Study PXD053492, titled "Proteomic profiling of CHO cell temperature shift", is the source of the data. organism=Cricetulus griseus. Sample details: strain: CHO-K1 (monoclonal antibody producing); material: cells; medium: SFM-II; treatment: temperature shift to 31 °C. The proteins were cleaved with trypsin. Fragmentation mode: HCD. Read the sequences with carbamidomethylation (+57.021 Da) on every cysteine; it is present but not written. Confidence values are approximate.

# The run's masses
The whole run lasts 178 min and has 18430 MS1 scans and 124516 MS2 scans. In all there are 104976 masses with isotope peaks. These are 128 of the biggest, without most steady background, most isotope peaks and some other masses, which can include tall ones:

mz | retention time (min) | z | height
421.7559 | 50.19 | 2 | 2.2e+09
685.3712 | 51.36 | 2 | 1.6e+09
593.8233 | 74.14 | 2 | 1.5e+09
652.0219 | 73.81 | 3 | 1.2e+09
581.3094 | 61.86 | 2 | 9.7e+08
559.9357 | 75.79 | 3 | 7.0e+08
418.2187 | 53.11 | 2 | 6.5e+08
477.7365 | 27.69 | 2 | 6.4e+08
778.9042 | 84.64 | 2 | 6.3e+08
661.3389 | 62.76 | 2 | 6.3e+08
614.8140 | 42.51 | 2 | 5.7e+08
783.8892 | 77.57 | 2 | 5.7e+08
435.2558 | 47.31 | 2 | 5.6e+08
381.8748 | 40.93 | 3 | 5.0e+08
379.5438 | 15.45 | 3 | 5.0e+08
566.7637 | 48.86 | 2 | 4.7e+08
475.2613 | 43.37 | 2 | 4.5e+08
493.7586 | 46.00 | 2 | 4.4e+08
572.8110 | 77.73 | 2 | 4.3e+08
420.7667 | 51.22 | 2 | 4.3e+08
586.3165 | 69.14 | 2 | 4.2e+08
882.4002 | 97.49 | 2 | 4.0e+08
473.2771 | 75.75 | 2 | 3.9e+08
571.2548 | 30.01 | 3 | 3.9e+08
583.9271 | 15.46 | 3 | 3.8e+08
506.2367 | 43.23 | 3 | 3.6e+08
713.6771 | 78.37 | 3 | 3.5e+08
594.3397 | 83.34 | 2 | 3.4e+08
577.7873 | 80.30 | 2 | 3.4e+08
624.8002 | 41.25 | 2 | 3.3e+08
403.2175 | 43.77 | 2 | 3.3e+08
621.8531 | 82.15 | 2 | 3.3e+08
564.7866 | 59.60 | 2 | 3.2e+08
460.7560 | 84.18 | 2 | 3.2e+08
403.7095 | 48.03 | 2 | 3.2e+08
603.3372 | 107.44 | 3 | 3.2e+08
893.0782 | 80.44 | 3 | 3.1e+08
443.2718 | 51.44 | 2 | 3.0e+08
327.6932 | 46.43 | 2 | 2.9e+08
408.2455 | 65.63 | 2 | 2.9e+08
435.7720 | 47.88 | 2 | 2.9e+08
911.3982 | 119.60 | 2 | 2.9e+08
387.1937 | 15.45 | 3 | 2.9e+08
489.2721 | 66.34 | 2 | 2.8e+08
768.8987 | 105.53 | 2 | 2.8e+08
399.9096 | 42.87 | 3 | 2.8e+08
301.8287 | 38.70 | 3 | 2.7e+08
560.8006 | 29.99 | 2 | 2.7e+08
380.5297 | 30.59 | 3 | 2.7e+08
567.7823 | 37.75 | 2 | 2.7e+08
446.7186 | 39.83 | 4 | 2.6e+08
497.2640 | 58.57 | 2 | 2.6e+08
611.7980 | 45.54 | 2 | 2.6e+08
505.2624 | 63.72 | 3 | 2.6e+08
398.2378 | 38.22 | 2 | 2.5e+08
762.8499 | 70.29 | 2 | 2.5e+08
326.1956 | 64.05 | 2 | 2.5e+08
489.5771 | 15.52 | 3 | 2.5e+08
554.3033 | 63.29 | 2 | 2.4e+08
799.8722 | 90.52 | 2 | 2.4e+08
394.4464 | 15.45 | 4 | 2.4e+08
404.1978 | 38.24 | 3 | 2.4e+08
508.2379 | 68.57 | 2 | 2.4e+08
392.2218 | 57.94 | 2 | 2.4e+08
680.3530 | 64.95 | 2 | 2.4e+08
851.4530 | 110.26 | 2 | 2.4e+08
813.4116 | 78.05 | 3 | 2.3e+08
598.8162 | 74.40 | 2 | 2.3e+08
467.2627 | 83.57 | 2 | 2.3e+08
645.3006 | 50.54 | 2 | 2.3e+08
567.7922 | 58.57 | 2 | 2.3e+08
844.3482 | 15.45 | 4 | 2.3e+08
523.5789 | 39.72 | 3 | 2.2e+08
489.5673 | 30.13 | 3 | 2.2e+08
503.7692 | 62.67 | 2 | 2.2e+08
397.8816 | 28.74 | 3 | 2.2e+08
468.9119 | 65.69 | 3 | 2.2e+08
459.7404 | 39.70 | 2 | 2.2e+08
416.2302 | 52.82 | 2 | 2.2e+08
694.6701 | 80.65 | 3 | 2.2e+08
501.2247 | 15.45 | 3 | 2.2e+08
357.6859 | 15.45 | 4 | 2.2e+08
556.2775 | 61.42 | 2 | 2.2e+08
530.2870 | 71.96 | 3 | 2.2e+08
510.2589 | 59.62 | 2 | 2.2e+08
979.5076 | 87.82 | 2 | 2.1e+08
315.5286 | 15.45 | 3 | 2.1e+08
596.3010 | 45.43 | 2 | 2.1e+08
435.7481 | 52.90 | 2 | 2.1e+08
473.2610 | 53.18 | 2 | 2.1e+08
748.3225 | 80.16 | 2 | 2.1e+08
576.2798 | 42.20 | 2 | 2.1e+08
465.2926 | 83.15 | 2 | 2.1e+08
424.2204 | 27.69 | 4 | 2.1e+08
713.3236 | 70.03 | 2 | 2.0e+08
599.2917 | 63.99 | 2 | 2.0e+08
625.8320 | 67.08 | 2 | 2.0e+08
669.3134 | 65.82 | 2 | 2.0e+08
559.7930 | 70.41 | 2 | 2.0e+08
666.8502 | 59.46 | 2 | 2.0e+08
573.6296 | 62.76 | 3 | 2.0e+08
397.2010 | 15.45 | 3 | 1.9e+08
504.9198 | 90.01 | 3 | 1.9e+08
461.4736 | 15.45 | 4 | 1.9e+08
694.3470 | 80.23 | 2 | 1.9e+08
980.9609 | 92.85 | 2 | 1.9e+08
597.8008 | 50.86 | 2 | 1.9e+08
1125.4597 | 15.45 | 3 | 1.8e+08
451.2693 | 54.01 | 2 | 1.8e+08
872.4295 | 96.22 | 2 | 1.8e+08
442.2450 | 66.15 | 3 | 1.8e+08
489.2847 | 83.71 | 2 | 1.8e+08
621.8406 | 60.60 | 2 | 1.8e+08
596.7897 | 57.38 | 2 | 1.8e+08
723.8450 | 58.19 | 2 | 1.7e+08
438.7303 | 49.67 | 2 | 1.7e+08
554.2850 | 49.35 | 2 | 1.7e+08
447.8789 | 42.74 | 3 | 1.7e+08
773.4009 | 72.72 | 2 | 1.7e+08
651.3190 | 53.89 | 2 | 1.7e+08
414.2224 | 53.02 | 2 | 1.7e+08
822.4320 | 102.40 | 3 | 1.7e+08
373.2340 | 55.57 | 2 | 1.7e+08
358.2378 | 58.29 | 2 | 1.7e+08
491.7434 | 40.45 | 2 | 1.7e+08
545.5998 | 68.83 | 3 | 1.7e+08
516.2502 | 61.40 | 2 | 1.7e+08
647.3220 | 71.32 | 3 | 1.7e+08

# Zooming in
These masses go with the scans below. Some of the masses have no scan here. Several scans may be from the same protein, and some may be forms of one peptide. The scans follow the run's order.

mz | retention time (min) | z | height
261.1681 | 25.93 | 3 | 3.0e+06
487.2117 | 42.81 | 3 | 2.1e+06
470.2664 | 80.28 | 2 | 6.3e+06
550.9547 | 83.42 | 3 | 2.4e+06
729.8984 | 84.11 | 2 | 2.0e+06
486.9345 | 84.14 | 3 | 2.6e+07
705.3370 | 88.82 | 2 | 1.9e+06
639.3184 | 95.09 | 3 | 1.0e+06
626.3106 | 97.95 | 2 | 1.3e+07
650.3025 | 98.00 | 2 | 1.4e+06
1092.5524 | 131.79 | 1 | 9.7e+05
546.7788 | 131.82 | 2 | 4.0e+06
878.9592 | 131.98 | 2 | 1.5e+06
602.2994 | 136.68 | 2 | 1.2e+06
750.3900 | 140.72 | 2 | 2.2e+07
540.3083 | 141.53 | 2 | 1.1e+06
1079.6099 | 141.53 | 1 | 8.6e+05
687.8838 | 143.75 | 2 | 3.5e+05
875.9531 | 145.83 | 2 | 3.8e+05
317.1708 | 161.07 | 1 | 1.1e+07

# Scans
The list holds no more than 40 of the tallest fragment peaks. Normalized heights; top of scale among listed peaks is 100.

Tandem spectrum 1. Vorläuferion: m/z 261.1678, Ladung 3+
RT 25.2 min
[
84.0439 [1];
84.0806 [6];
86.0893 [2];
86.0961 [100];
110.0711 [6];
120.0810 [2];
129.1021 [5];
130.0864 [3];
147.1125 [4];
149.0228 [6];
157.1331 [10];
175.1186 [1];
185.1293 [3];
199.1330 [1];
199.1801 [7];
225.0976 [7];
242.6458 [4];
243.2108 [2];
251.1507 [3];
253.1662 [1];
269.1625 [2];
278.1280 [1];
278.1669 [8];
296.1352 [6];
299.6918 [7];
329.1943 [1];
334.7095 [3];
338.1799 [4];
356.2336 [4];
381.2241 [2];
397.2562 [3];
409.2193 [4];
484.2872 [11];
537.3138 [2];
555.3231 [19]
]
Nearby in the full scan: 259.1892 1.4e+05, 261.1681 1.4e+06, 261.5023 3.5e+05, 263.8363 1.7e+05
Rank 1: LLASHLK
Confidence: 0.98
Protein: Adenine phosphoribosyltransferase (APRT, P47952)
Annotated peaks: {"Imm-K-NH3": 84.0806, "Imm-L/I": 86.0961, "Imm-H": 110.0711, "y1-H2O": 129.1021, "y1-NH3": 130.0864, "y1": 147.1125, "internal-LA-CO": 157.1331, "internal-LA": 185.1293, "y3++": 199.1330, "a2": 199.1801, "internal-SH": 225.0976, "y4++": 242.6458, "internal-HL": 251.1507, "y5-H2O++": 269.1625, "y5++": 278.1669, "internal-ASH": 296.1352, "y6++": 334.7095, "internal-SHL": 338.1799, "y3": 397.2562, "internal-LASH": 409.2193, "y4": 484.2872, "y5-H2O": 537.3138, "y5": 555.3231}

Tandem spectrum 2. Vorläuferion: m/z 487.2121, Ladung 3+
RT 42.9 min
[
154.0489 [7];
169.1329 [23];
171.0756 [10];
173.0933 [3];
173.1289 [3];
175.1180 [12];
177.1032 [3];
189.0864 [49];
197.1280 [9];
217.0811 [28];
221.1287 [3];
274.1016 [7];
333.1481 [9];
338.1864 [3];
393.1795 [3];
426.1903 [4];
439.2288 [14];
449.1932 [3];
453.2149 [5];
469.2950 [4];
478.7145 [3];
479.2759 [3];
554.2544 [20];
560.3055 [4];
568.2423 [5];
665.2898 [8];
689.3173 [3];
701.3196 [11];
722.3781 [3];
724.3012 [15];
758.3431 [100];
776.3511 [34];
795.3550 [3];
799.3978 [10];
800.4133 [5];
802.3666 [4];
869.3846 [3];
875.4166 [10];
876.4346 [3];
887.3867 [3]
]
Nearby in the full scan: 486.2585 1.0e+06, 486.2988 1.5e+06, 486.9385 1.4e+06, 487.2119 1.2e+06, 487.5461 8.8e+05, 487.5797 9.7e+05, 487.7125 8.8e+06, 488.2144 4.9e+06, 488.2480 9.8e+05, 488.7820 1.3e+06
Rank 1: RYTMGDAPDYDR
Confidence: 0.90
Protein: Glutathione S-transferase Mu 4 (H671_1g2857, A0A061IJC4)
Annotated peaks: {"y1": 175.1180, "y5++": 333.1481, "y3": 453.2149, "y4": 568.2423, "y5": 665.2898, "b6": 724.3012, "b7": 795.3550}
Probably co-isolated: SEGFDTYR, 2+, precursor 487.71. Ions: b2 217.0811, b3 274.1016, y3 439.2288, y4 554.2544, y6 758.3431, y7 887.3867

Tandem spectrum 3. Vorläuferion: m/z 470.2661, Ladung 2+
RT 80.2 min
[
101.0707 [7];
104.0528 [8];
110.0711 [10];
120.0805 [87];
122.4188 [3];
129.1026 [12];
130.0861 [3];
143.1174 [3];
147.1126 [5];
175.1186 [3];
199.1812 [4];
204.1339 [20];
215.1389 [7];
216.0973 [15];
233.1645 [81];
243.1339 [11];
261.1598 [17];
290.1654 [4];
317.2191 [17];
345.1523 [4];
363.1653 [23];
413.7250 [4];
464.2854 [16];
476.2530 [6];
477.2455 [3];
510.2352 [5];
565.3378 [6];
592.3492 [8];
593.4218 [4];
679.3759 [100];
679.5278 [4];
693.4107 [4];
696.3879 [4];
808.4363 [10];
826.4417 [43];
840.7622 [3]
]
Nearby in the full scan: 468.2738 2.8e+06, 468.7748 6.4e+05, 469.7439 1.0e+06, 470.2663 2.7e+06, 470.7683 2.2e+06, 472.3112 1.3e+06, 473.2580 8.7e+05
Rank 1: LFSQFLGK
Confidence: 0.99
Protein: Glutathione S-transferase Mu 4 (H671_1g2857, A0A061IJC4)
Annotated peaks: {"Imm-Q": 101.0707, "Imm-F": 120.0805, "y1-H2O": 129.1026, "y1-NH3": 130.0861, "y1": 147.1126, "y2": 204.1339, "internal-SQ": 216.0973, "a2": 233.1645, "b2": 261.1598, "y3": 317.2191, "internal-FSQ-H2O": 345.1523, "internal-FSQ": 363.1653, "y7++": 413.7250, "y4": 464.2854, "b4": 476.2530, "internal-FSQF": 510.2352, "y5": 592.3492, "y6": 679.3759, "y7-H2O": 808.4363, "y7": 826.4417}

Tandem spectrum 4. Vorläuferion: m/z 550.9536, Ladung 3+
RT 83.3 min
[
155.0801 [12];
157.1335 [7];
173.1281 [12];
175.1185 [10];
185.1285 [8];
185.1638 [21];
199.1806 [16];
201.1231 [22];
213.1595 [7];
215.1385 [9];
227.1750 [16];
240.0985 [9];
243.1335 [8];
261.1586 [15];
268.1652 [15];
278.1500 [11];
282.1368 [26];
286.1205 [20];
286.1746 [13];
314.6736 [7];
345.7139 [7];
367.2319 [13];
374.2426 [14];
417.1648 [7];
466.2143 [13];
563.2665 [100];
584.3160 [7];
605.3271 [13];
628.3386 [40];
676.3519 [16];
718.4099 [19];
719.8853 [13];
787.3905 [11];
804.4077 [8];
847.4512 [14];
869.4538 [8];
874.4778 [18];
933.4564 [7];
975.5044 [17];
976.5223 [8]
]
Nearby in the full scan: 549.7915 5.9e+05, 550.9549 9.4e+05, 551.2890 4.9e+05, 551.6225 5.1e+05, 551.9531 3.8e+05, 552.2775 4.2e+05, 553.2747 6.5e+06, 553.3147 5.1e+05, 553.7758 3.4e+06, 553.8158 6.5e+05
Rank 1: LKAEYLEQLPGMMK
Confidence: 0.99
Protein: Glutathione S-transferase Mu 4 (H671_1g2857, A0A061IJC4)
Annotated peaks: {"internal-PG": 155.0801, "internal-LE-CO": 215.1385, "internal-LE": 243.1335, "internal-LPG": 268.1652, "y2": 278.1500, "y5++": 282.1368, "internal-PGM": 286.1205, "y4": 466.2143, "y5": 563.2665, "b10-H2O++": 584.3160, "b5": 605.3271, "y6": 676.3519, "b6": 718.4099, "y7-NH3": 787.3905, "y7": 804.4077, "b7": 847.4512, "y8": 933.4564, "b8": 975.5044}

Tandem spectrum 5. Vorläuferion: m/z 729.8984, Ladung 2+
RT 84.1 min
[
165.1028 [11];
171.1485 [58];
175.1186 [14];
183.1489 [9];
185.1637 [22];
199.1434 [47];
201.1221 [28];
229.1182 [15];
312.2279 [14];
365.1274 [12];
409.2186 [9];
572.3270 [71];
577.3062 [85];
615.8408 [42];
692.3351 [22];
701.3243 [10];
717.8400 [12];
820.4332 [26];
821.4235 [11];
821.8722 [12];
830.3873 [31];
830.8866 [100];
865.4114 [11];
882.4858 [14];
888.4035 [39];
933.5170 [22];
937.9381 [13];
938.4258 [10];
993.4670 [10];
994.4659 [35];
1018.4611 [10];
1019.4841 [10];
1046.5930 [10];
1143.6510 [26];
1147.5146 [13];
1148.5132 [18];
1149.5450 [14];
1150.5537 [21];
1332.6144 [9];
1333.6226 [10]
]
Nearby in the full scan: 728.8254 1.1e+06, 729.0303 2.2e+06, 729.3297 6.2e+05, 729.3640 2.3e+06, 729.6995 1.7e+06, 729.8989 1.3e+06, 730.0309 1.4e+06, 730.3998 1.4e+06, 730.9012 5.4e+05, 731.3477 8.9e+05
Rank 1: DISPLLKDPASFR
Confidence: 0.99
Protein: Adenine phosphoribosyltransferase (APRT, P47952)
Annotated peaks: {"y1": 175.1186, "a2": 201.1221, "b2": 229.1182, "y3": 409.2186, "y10++": 572.3270, "y5": 577.3062, "y11++": 615.8408, "y6": 692.3351, "y7": 820.4332, "b8": 882.4858, "y8": 933.5170, "y9": 1046.5930, "y10": 1143.6510}
Probably co-isolated: VVIVDPETGKEMSVYEAYR, 3+, precursor 729.03. Ions: b2 199.1434, b3 312.2279, y5 701.3243, y8 1018.4611, y11 1332.6144

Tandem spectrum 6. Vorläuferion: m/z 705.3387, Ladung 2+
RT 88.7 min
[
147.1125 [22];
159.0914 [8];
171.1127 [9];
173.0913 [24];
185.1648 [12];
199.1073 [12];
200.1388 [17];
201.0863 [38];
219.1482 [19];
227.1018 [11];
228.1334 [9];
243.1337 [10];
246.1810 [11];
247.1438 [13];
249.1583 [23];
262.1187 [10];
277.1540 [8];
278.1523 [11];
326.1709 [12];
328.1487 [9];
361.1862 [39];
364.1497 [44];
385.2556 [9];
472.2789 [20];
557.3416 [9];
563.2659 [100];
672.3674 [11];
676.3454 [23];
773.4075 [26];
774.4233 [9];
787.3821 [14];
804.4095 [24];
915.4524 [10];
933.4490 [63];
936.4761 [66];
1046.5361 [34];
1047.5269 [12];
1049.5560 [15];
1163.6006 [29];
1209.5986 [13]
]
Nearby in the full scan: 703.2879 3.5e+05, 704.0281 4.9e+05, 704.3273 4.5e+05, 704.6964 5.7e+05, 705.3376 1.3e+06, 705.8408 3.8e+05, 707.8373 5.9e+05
Against scan 4, this peptide measures about 241.18 Da lighter. Recurring here: scan 4's y2, y5, y6, y7 and y8. Moved by the same mass: that scan's b5 to 364.1497 (b3 here).
Rank 1: AEYLEQLPGMMK
Confidence: 0.99
Protein: Glutathione S-transferase Mu 4 (H671_1g2857, A0A061IJC4)
Annotated peaks: {"y1": 147.1125, "a2": 173.0913, "b2": 201.0863, "internal-LE": 243.1337, "internal-YL-CO": 249.1583, "internal-YL": 277.1540, "y2": 278.1523, "b3": 364.1497, "y5": 563.2659, "y6": 676.3454, "y7-NH3": 787.3821, "y7": 804.4095, "y8": 933.4490, "y9": 1046.5361, "y10": 1209.5986}

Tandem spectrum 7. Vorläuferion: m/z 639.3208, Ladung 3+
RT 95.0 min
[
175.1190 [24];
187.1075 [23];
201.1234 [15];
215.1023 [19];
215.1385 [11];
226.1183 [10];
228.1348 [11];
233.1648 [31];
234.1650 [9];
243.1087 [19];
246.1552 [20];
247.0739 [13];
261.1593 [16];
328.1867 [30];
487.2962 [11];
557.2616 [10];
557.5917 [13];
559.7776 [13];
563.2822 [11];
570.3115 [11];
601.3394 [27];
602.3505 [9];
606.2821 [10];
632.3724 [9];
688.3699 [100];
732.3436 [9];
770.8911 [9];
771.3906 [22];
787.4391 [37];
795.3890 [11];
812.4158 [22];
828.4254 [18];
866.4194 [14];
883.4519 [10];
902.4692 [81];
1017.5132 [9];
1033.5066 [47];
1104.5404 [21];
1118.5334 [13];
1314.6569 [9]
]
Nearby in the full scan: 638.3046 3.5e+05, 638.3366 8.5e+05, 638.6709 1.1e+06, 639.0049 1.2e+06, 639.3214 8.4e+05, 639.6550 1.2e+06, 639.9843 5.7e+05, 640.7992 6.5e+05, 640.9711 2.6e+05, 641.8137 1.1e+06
Rank 1: VDILENQAMDVSNQLAR
Confidence: 0.99
Protein: Glutathione S-transferase Mu 4 (H671_1g2857, A0A061IJC4)
Annotated peaks: {"y1": 175.1190, "a2": 187.1075, "b2": 215.1023, "internal-NQ": 243.1087, "y2": 246.1552, "internal-MD": 247.0739, "b3": 328.1867, "y4": 487.2962, "b5": 570.3115, "y5": 601.3394, "y6": 688.3699, "y7": 787.4391, "b7-NH3": 795.3890, "b7": 812.4158, "b8-NH3": 866.4194, "b8": 883.4519, "y8": 902.4692, "y9": 1033.5066, "y10": 1104.5404}

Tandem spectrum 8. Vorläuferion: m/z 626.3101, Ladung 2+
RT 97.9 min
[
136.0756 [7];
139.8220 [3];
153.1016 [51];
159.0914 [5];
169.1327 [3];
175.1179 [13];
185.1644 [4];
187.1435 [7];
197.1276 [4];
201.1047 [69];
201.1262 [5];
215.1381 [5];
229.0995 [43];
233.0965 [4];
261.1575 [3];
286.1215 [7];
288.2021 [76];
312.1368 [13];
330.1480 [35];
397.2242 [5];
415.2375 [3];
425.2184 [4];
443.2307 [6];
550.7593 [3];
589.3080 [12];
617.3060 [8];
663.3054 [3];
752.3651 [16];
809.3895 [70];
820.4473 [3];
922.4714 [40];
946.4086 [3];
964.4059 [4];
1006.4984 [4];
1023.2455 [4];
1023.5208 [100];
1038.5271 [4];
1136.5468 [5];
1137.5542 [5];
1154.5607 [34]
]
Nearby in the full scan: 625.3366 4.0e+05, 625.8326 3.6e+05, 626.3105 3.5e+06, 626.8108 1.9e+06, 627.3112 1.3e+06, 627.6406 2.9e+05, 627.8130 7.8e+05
Rank 1: PMTLGYWDIR
Confidence: 0.99
Protein: Glutathione S-transferase Mu 4 (H671_1g2857, A0A061IJC4)
Annotated peaks: {"Imm-Y": 136.0756, "Imm-W": 159.0914, "y1": 175.1179, "internal-TL-CO": 187.1435, "internal-TL-H2O": 197.1276, "a2": 201.1047, "internal-TL": 215.1381, "b2": 229.0995, "internal-MT": 233.0965, "y2": 288.2021, "b3-H2O": 312.1368, "b3": 330.1480, "a4": 415.2375, "b4-H2O": 425.2184, "b4": 443.2307, "y4": 589.3080, "precursor-H2O++": 617.3060, "y5": 752.3651, "y6": 809.3895, "y7": 922.4714, "b8-H2O": 946.4086, "y8-NH3": 1006.4984, "y8": 1023.5208, "y9-H2O": 1136.5468, "y9-H2O iso1": 1137.5542, "y9": 1154.5607}

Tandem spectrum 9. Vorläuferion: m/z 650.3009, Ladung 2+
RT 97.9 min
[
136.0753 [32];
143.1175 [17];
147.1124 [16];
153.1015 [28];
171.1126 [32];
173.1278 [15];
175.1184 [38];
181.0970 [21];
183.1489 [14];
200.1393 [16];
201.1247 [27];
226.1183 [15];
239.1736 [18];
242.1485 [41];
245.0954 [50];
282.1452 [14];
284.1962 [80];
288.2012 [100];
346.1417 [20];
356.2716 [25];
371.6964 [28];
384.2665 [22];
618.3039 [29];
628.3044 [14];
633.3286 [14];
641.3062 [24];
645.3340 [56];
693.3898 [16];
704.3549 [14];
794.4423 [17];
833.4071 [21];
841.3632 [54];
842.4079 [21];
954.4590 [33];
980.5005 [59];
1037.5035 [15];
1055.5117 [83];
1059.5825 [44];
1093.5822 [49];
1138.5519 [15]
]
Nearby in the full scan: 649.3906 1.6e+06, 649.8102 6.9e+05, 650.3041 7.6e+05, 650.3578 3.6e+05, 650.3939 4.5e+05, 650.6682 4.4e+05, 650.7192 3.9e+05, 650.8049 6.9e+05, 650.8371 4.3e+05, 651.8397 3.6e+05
Rank 1: PM[Oxidation]TLGYW[Dioxidation]DIR
Confidence: 0.35
Protein: Glutathione S-transferase Mu 4 (H671_1g2857, A0A061IJC4), if the peptide is right
Annotated peaks: {"Imm-Y": 136.0753, "y1": 175.1184, "b2-CH4SO": 181.0970, "b2": 245.0954, "b3-CH4SO": 282.1452, "y2": 288.2012, "b3": 346.1417, "precursor-CH4SO++": 618.3039, "y7": 954.4590, "y8-H2O": 1037.5035, "y8": 1055.5117, "y9-CH4SO": 1138.5519}

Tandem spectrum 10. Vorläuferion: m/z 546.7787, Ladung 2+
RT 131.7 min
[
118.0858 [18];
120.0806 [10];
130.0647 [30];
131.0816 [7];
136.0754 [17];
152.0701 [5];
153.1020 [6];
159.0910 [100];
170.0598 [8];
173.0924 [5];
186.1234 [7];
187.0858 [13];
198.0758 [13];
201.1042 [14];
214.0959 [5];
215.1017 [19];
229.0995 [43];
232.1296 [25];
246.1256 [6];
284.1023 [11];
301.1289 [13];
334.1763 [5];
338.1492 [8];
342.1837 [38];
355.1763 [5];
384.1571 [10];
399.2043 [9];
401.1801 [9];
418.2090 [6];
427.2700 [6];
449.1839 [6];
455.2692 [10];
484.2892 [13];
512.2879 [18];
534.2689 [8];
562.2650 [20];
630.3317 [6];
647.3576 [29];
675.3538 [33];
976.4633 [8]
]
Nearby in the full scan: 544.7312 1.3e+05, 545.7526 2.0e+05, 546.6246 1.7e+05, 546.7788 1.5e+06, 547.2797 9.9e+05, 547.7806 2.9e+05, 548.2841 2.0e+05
Rank 1: PMILGYWNV
Confidence: 0.99
Protein: a variant or close relative of Glutathione S-transferase Mu 4 (H671_1g2857, A0A061IJC4)
Annotated peaks: {"y1": 118.0858, "Imm-Y": 136.0754, "Imm-W": 159.0910, "a2": 201.1042, "y2-NH3": 215.1017, "b2": 229.0995, "y2": 232.1296, "internal-WN": 301.1289, "internal-LGY": 334.1763, "b3": 342.1837, "y3-NH3": 401.1801, "y3": 418.2090, "a4": 427.2700, "b4": 455.2692, "b5": 512.2879, "a6": 647.3576, "b6": 675.3538}

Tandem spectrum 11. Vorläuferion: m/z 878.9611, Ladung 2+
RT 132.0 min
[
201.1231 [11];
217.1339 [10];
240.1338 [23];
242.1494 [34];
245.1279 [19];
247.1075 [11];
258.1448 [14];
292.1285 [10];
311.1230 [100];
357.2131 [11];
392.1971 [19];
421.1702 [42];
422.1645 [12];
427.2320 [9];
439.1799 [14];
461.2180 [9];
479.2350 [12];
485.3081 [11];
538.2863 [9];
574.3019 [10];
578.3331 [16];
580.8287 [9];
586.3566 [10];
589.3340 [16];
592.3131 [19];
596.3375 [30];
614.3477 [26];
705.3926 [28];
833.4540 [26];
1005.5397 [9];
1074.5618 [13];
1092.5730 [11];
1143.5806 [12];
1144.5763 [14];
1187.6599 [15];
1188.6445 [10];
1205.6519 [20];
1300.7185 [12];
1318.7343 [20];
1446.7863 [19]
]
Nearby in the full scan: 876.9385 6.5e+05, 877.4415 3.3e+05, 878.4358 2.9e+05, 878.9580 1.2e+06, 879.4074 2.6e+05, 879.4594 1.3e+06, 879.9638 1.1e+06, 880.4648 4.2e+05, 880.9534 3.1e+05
Rank 1: EKLGSVPFFSLLQYE
Confidence: 0.99
Protein: Adenine phosphoribosyltransferase (APRT, P47952)
Annotated peaks: {"internal-SL": 201.1231, "internal-PF-CO": 217.1339, "b2-H2O": 240.1338, "internal-LQ": 242.1494, "internal-PF": 245.1279, "b2": 258.1448, "internal-QY": 292.1285, "y2": 311.1230, "internal-LGSV": 357.2131, "internal-PFF": 392.1971, "y3-H2O": 421.1702, "y3": 439.1799, "a6": 586.3566, "internal-PFFSL": 592.3131, "b6-H2O": 596.3375, "b6": 614.3477, "internal-PFFSLL": 705.3926, "b9": 1005.5397, "b10-H2O": 1074.5618, "b10": 1092.5730, "y9": 1143.5806, "y9 iso1": 1144.5763, "b11-H2O": 1187.6599, "b11-NH3": 1188.6445, "b11": 1205.6519, "b12-H2O": 1300.7185, "b12": 1318.7343, "b13": 1446.7863}

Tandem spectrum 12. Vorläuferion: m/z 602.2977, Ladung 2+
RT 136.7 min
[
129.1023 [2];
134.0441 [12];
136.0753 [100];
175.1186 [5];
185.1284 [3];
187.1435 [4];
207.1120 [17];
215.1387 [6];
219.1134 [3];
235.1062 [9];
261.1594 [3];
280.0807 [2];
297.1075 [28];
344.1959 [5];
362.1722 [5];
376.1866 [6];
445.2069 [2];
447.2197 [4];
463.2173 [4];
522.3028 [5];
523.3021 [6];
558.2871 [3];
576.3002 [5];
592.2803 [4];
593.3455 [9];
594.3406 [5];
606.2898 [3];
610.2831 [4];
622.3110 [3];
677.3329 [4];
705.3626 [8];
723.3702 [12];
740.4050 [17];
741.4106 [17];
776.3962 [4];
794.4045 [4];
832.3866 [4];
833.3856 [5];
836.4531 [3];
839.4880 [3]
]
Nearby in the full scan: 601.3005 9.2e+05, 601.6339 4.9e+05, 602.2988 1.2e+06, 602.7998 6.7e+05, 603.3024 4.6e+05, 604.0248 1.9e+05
Rank 1: ITFVDFIAYD
Confidence: 0.50
Runners-up: ITFVDFLAYD (0.50)
The I/L forms fit the peaks equally well.
Protein: Glutathione S-transferase Mu 4 (H671_1g2857, A0A061IJC4)
Annotated peaks for the leading candidate: {"y1": 134.0441, "Imm-Y": 136.0753, "internal-IA": 185.1284, "a2": 187.1435, "internal-AY-CO": 207.1120, "b2": 215.1387, "internal-AY": 235.1062, "internal-FI": 261.1594, "y2": 297.1075, "b3-H2O": 344.1959, "internal-FVD": 362.1722, "internal-DFI": 376.1866, "internal-DFIA": 447.2197, "y4-H2O": 463.2173, "b5-H2O": 558.2871, "b5": 576.3002, "y5-H2O": 610.2831, "b6-H2O": 705.3626, "b6": 723.3702, "b7": 836.4531}

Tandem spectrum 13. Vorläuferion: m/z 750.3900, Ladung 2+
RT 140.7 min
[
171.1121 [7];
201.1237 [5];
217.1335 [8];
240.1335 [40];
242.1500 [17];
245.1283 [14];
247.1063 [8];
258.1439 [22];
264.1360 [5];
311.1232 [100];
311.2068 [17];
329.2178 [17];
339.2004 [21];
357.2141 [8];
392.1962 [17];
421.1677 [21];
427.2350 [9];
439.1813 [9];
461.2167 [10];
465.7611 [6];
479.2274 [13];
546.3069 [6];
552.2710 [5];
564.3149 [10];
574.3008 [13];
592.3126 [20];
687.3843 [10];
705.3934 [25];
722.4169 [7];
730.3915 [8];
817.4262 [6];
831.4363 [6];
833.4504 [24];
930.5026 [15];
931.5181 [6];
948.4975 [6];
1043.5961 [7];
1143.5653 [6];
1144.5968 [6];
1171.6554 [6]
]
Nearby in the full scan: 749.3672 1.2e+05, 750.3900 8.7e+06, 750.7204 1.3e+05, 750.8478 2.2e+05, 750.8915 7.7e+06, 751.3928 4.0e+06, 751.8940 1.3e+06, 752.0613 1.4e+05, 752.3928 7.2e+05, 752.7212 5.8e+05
Against scan 11, the neutral mass is about 257.14 Da lighter. The peaks in common include that scan's y2, y3 and y9. Moved by the same mass: that scan's b6 to 357.2141 (b4 here).
Rank 1: LGSVPFFSLLQYE
Confidence: 0.99
Protein: Adenine phosphoribosyltransferase (APRT, P47952)
Annotated peaks: {"b2": 171.1121, "internal-SL": 201.1237, "internal-PF-CO": 217.1335, "b3-H2O": 240.1335, "internal-LQ": 242.1500, "internal-PF": 245.1283, "b3": 258.1439, "y2": 311.1232, "a4": 329.2178, "b4-H2O": 339.2004, "b4": 357.2141, "internal-PFF": 392.1962, "y3-H2O": 421.1677, "y3": 439.1813, "internal-PFFS": 479.2274, "y4": 552.2710, "internal-PFFSL": 592.3126, "internal-PFFSLL": 705.3934, "b7-H2O": 730.3915, "b8-H2O": 817.4262, "b9-H2O": 930.5026, "b10-H2O": 1043.5961, "y9": 1143.5653, "b11-H2O": 1171.6554}

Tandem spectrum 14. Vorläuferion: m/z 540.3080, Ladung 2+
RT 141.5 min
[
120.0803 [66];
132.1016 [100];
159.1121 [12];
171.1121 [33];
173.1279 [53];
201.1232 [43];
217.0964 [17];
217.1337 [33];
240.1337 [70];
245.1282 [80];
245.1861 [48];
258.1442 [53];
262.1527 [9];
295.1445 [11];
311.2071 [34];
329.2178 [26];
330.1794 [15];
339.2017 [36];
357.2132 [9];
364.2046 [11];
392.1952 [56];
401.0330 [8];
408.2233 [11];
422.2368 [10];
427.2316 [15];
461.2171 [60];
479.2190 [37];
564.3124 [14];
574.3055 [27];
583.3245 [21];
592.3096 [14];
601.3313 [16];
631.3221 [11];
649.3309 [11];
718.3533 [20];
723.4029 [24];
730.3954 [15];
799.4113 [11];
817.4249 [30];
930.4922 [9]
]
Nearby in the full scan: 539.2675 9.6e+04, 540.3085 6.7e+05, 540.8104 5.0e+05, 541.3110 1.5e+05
Against scan 13, the neutral mass is about 420.16 Da lighter. The peaks in common include scan 13's b2, b3 and b4. Shifted by that mass: that scan's y4 to 132.1016 (y1 here), y9 to 723.4029 (y6 here).
Rank 1: LGSVPFFSLL
Confidence: 0.99
Protein: Adenine phosphoribosyltransferase (APRT, P47952)
Annotated peaks: {"Imm-F": 120.0803, "y1": 132.1016, "b2": 171.1121, "internal-SL-CO": 173.1279, "internal-SL": 201.1232, "internal-PF-CO": 217.1337, "b3-H2O": 240.1337, "internal-PF": 245.1282, "y2": 245.1861, "b3": 258.1442, "internal-FF": 295.1445, "a4": 329.2178, "b4-H2O": 339.2017, "b4": 357.2132, "internal-PFF": 392.1952, "b6-H2O": 583.3245, "internal-PFFSL": 592.3096, "b6": 601.3313, "y6": 723.4029, "b7-H2O": 730.3954, "b8-H2O": 817.4249, "b9-H2O": 930.4922}

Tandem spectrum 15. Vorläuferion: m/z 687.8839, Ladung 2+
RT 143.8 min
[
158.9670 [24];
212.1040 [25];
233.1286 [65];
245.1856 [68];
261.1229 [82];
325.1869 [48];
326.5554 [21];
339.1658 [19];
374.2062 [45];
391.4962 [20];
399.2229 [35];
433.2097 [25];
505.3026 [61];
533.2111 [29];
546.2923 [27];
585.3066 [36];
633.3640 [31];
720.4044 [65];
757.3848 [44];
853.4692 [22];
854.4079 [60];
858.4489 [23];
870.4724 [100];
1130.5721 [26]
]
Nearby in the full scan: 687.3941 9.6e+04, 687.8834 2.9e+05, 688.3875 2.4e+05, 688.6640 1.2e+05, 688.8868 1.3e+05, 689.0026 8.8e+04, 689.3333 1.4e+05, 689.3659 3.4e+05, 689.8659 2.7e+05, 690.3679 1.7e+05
Rank 1: LGLDFPNLPYLI
Confidence: 0.45
Runners-up: LGLDFPNLPYLL (0.45)
The I/L forms fit the peaks equally well.
Protein: Glutathione S-transferase Mu 4 (H671_1g2857, A0A061IJC4)
Annotated peaks for the leading candidate: {"y2": 245.1856, "internal-PNL": 325.1869, "internal-LPY": 374.2062, "b4": 399.2229, "internal-GLDF": 433.2097, "y4": 505.3026, "b5": 546.2923, "internal-PNLPY": 585.3066, "b7": 757.3848, "b8": 870.4724, "b10": 1130.5721}

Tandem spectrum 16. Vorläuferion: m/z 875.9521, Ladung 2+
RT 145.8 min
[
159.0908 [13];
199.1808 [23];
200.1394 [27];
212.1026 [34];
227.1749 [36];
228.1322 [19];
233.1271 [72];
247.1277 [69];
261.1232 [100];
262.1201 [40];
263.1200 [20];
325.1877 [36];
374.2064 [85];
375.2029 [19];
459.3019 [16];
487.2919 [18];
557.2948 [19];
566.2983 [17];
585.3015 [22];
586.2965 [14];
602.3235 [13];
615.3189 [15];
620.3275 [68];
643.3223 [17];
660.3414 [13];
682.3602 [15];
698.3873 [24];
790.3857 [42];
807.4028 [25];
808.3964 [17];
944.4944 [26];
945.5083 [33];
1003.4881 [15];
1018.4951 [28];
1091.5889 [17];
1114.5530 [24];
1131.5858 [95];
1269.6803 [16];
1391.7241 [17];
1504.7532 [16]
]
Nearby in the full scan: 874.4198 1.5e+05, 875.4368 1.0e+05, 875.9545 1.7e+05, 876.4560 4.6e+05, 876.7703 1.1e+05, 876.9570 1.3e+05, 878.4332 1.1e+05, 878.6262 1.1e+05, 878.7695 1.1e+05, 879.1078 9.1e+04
Rank 1: FNLGLDFPNLPYLLD
Confidence: 0.99
Protein: Glutathione S-transferase Mu 4 (H671_1g2857, A0A061IJC4)
Annotated peaks: {"internal-LL-CO": 199.1808, "internal-NL-CO": 200.1394, "internal-PN": 212.1026, "internal-LL": 227.1749, "internal-NL": 228.1322, "internal-PY-CO": 233.1271, "y2": 247.1277, "internal-PY": 261.1232, "b2": 262.1201, "internal-PNL": 325.1877, "internal-LPY": 374.2064, "b3": 375.2029, "internal-LPYL": 487.2919, "internal-PNLPY": 585.3015, "y5-H2O": 602.3235, "y5": 620.3275, "b6": 660.3414, "internal-PNLPYL": 698.3873, "b7-NH3": 790.3857, "b7": 807.4028, "y8": 944.4944, "b9": 1018.4951, "y9": 1091.5889, "b10-NH3": 1114.5530, "b10": 1131.5858, "b12": 1391.7241}

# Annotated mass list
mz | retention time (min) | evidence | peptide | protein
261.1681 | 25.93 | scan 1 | LLASHLK | APRT
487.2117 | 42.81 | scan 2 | RYTMGDAPDYDR | Glutathione S-transferase Mu 4 (A0A061IJC4)
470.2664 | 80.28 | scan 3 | LFSQFLGK | Glutathione S-transferase Mu 4 (A0A061IJC4)
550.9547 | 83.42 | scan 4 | LKAEYLEQLPGMMK | Glutathione S-transferase Mu 4 (A0A061IJC4)
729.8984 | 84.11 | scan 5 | DISPLLKDPASFR | APRT
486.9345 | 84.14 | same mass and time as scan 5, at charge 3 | DISPLLKDPASFR | APRT
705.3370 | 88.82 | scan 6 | AEYLEQLPGMMK | Glutathione S-transferase Mu 4 (A0A061IJC4)
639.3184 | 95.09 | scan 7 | VDILENQAMDVSNQLAR | Glutathione S-transferase Mu 4 (A0A061IJC4)
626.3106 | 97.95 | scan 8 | PMTLGYWDIR | Glutathione S-transferase Mu 4 (A0A061IJC4)
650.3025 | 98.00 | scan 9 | PM[Oxidation]TLGYW[Dioxidation]DIR (only a guess) | Glutathione S-transferase Mu 4 (A0A061IJC4), if the peptide is right
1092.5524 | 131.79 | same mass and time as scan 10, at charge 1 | PMILGYWNV | a variant or close relative of Glutathione S-transferase Mu 4 (A0A061IJC4)
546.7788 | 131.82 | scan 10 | PMILGYWNV | a variant or close relative of Glutathione S-transferase Mu 4 (A0A061IJC4)
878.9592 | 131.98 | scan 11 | EKLGSVPFFSLLQYE | APRT
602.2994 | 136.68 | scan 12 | ITFVDFIAYD (I or L uncertain) | Glutathione S-transferase Mu 4 (A0A061IJC4)
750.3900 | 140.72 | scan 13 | LGSVPFFSLLQYE | APRT
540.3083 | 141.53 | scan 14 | LGSVPFFSLL | APRT
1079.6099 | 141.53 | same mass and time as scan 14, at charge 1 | LGSVPFFSLL | APRT
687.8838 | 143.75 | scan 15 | LGLDFPNLPYLI (I or L uncertain) | Glutathione S-transferase Mu 4 (A0A061IJC4)
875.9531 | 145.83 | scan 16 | FNLGLDFPNLPYLLD | Glutathione S-transferase Mu 4 (A0A061IJC4)
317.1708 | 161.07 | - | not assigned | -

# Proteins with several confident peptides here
- Scans 1, 5, 11, 13 and 14: 5 peptides of Adenine phosphoribosyltransferase (APRT, P47952). These scans cover residues 28-40, 45-51 and 166-180 of its 180 residues.
- Scans 2, 3, 4, 6, 7, 8, 10, 12, 15 and 16: 10 peptides of Glutathione S-transferase Mu 4 (H671_1g2857, A0A061IJC4) or of its close relatives. Scan 9 may belong here too.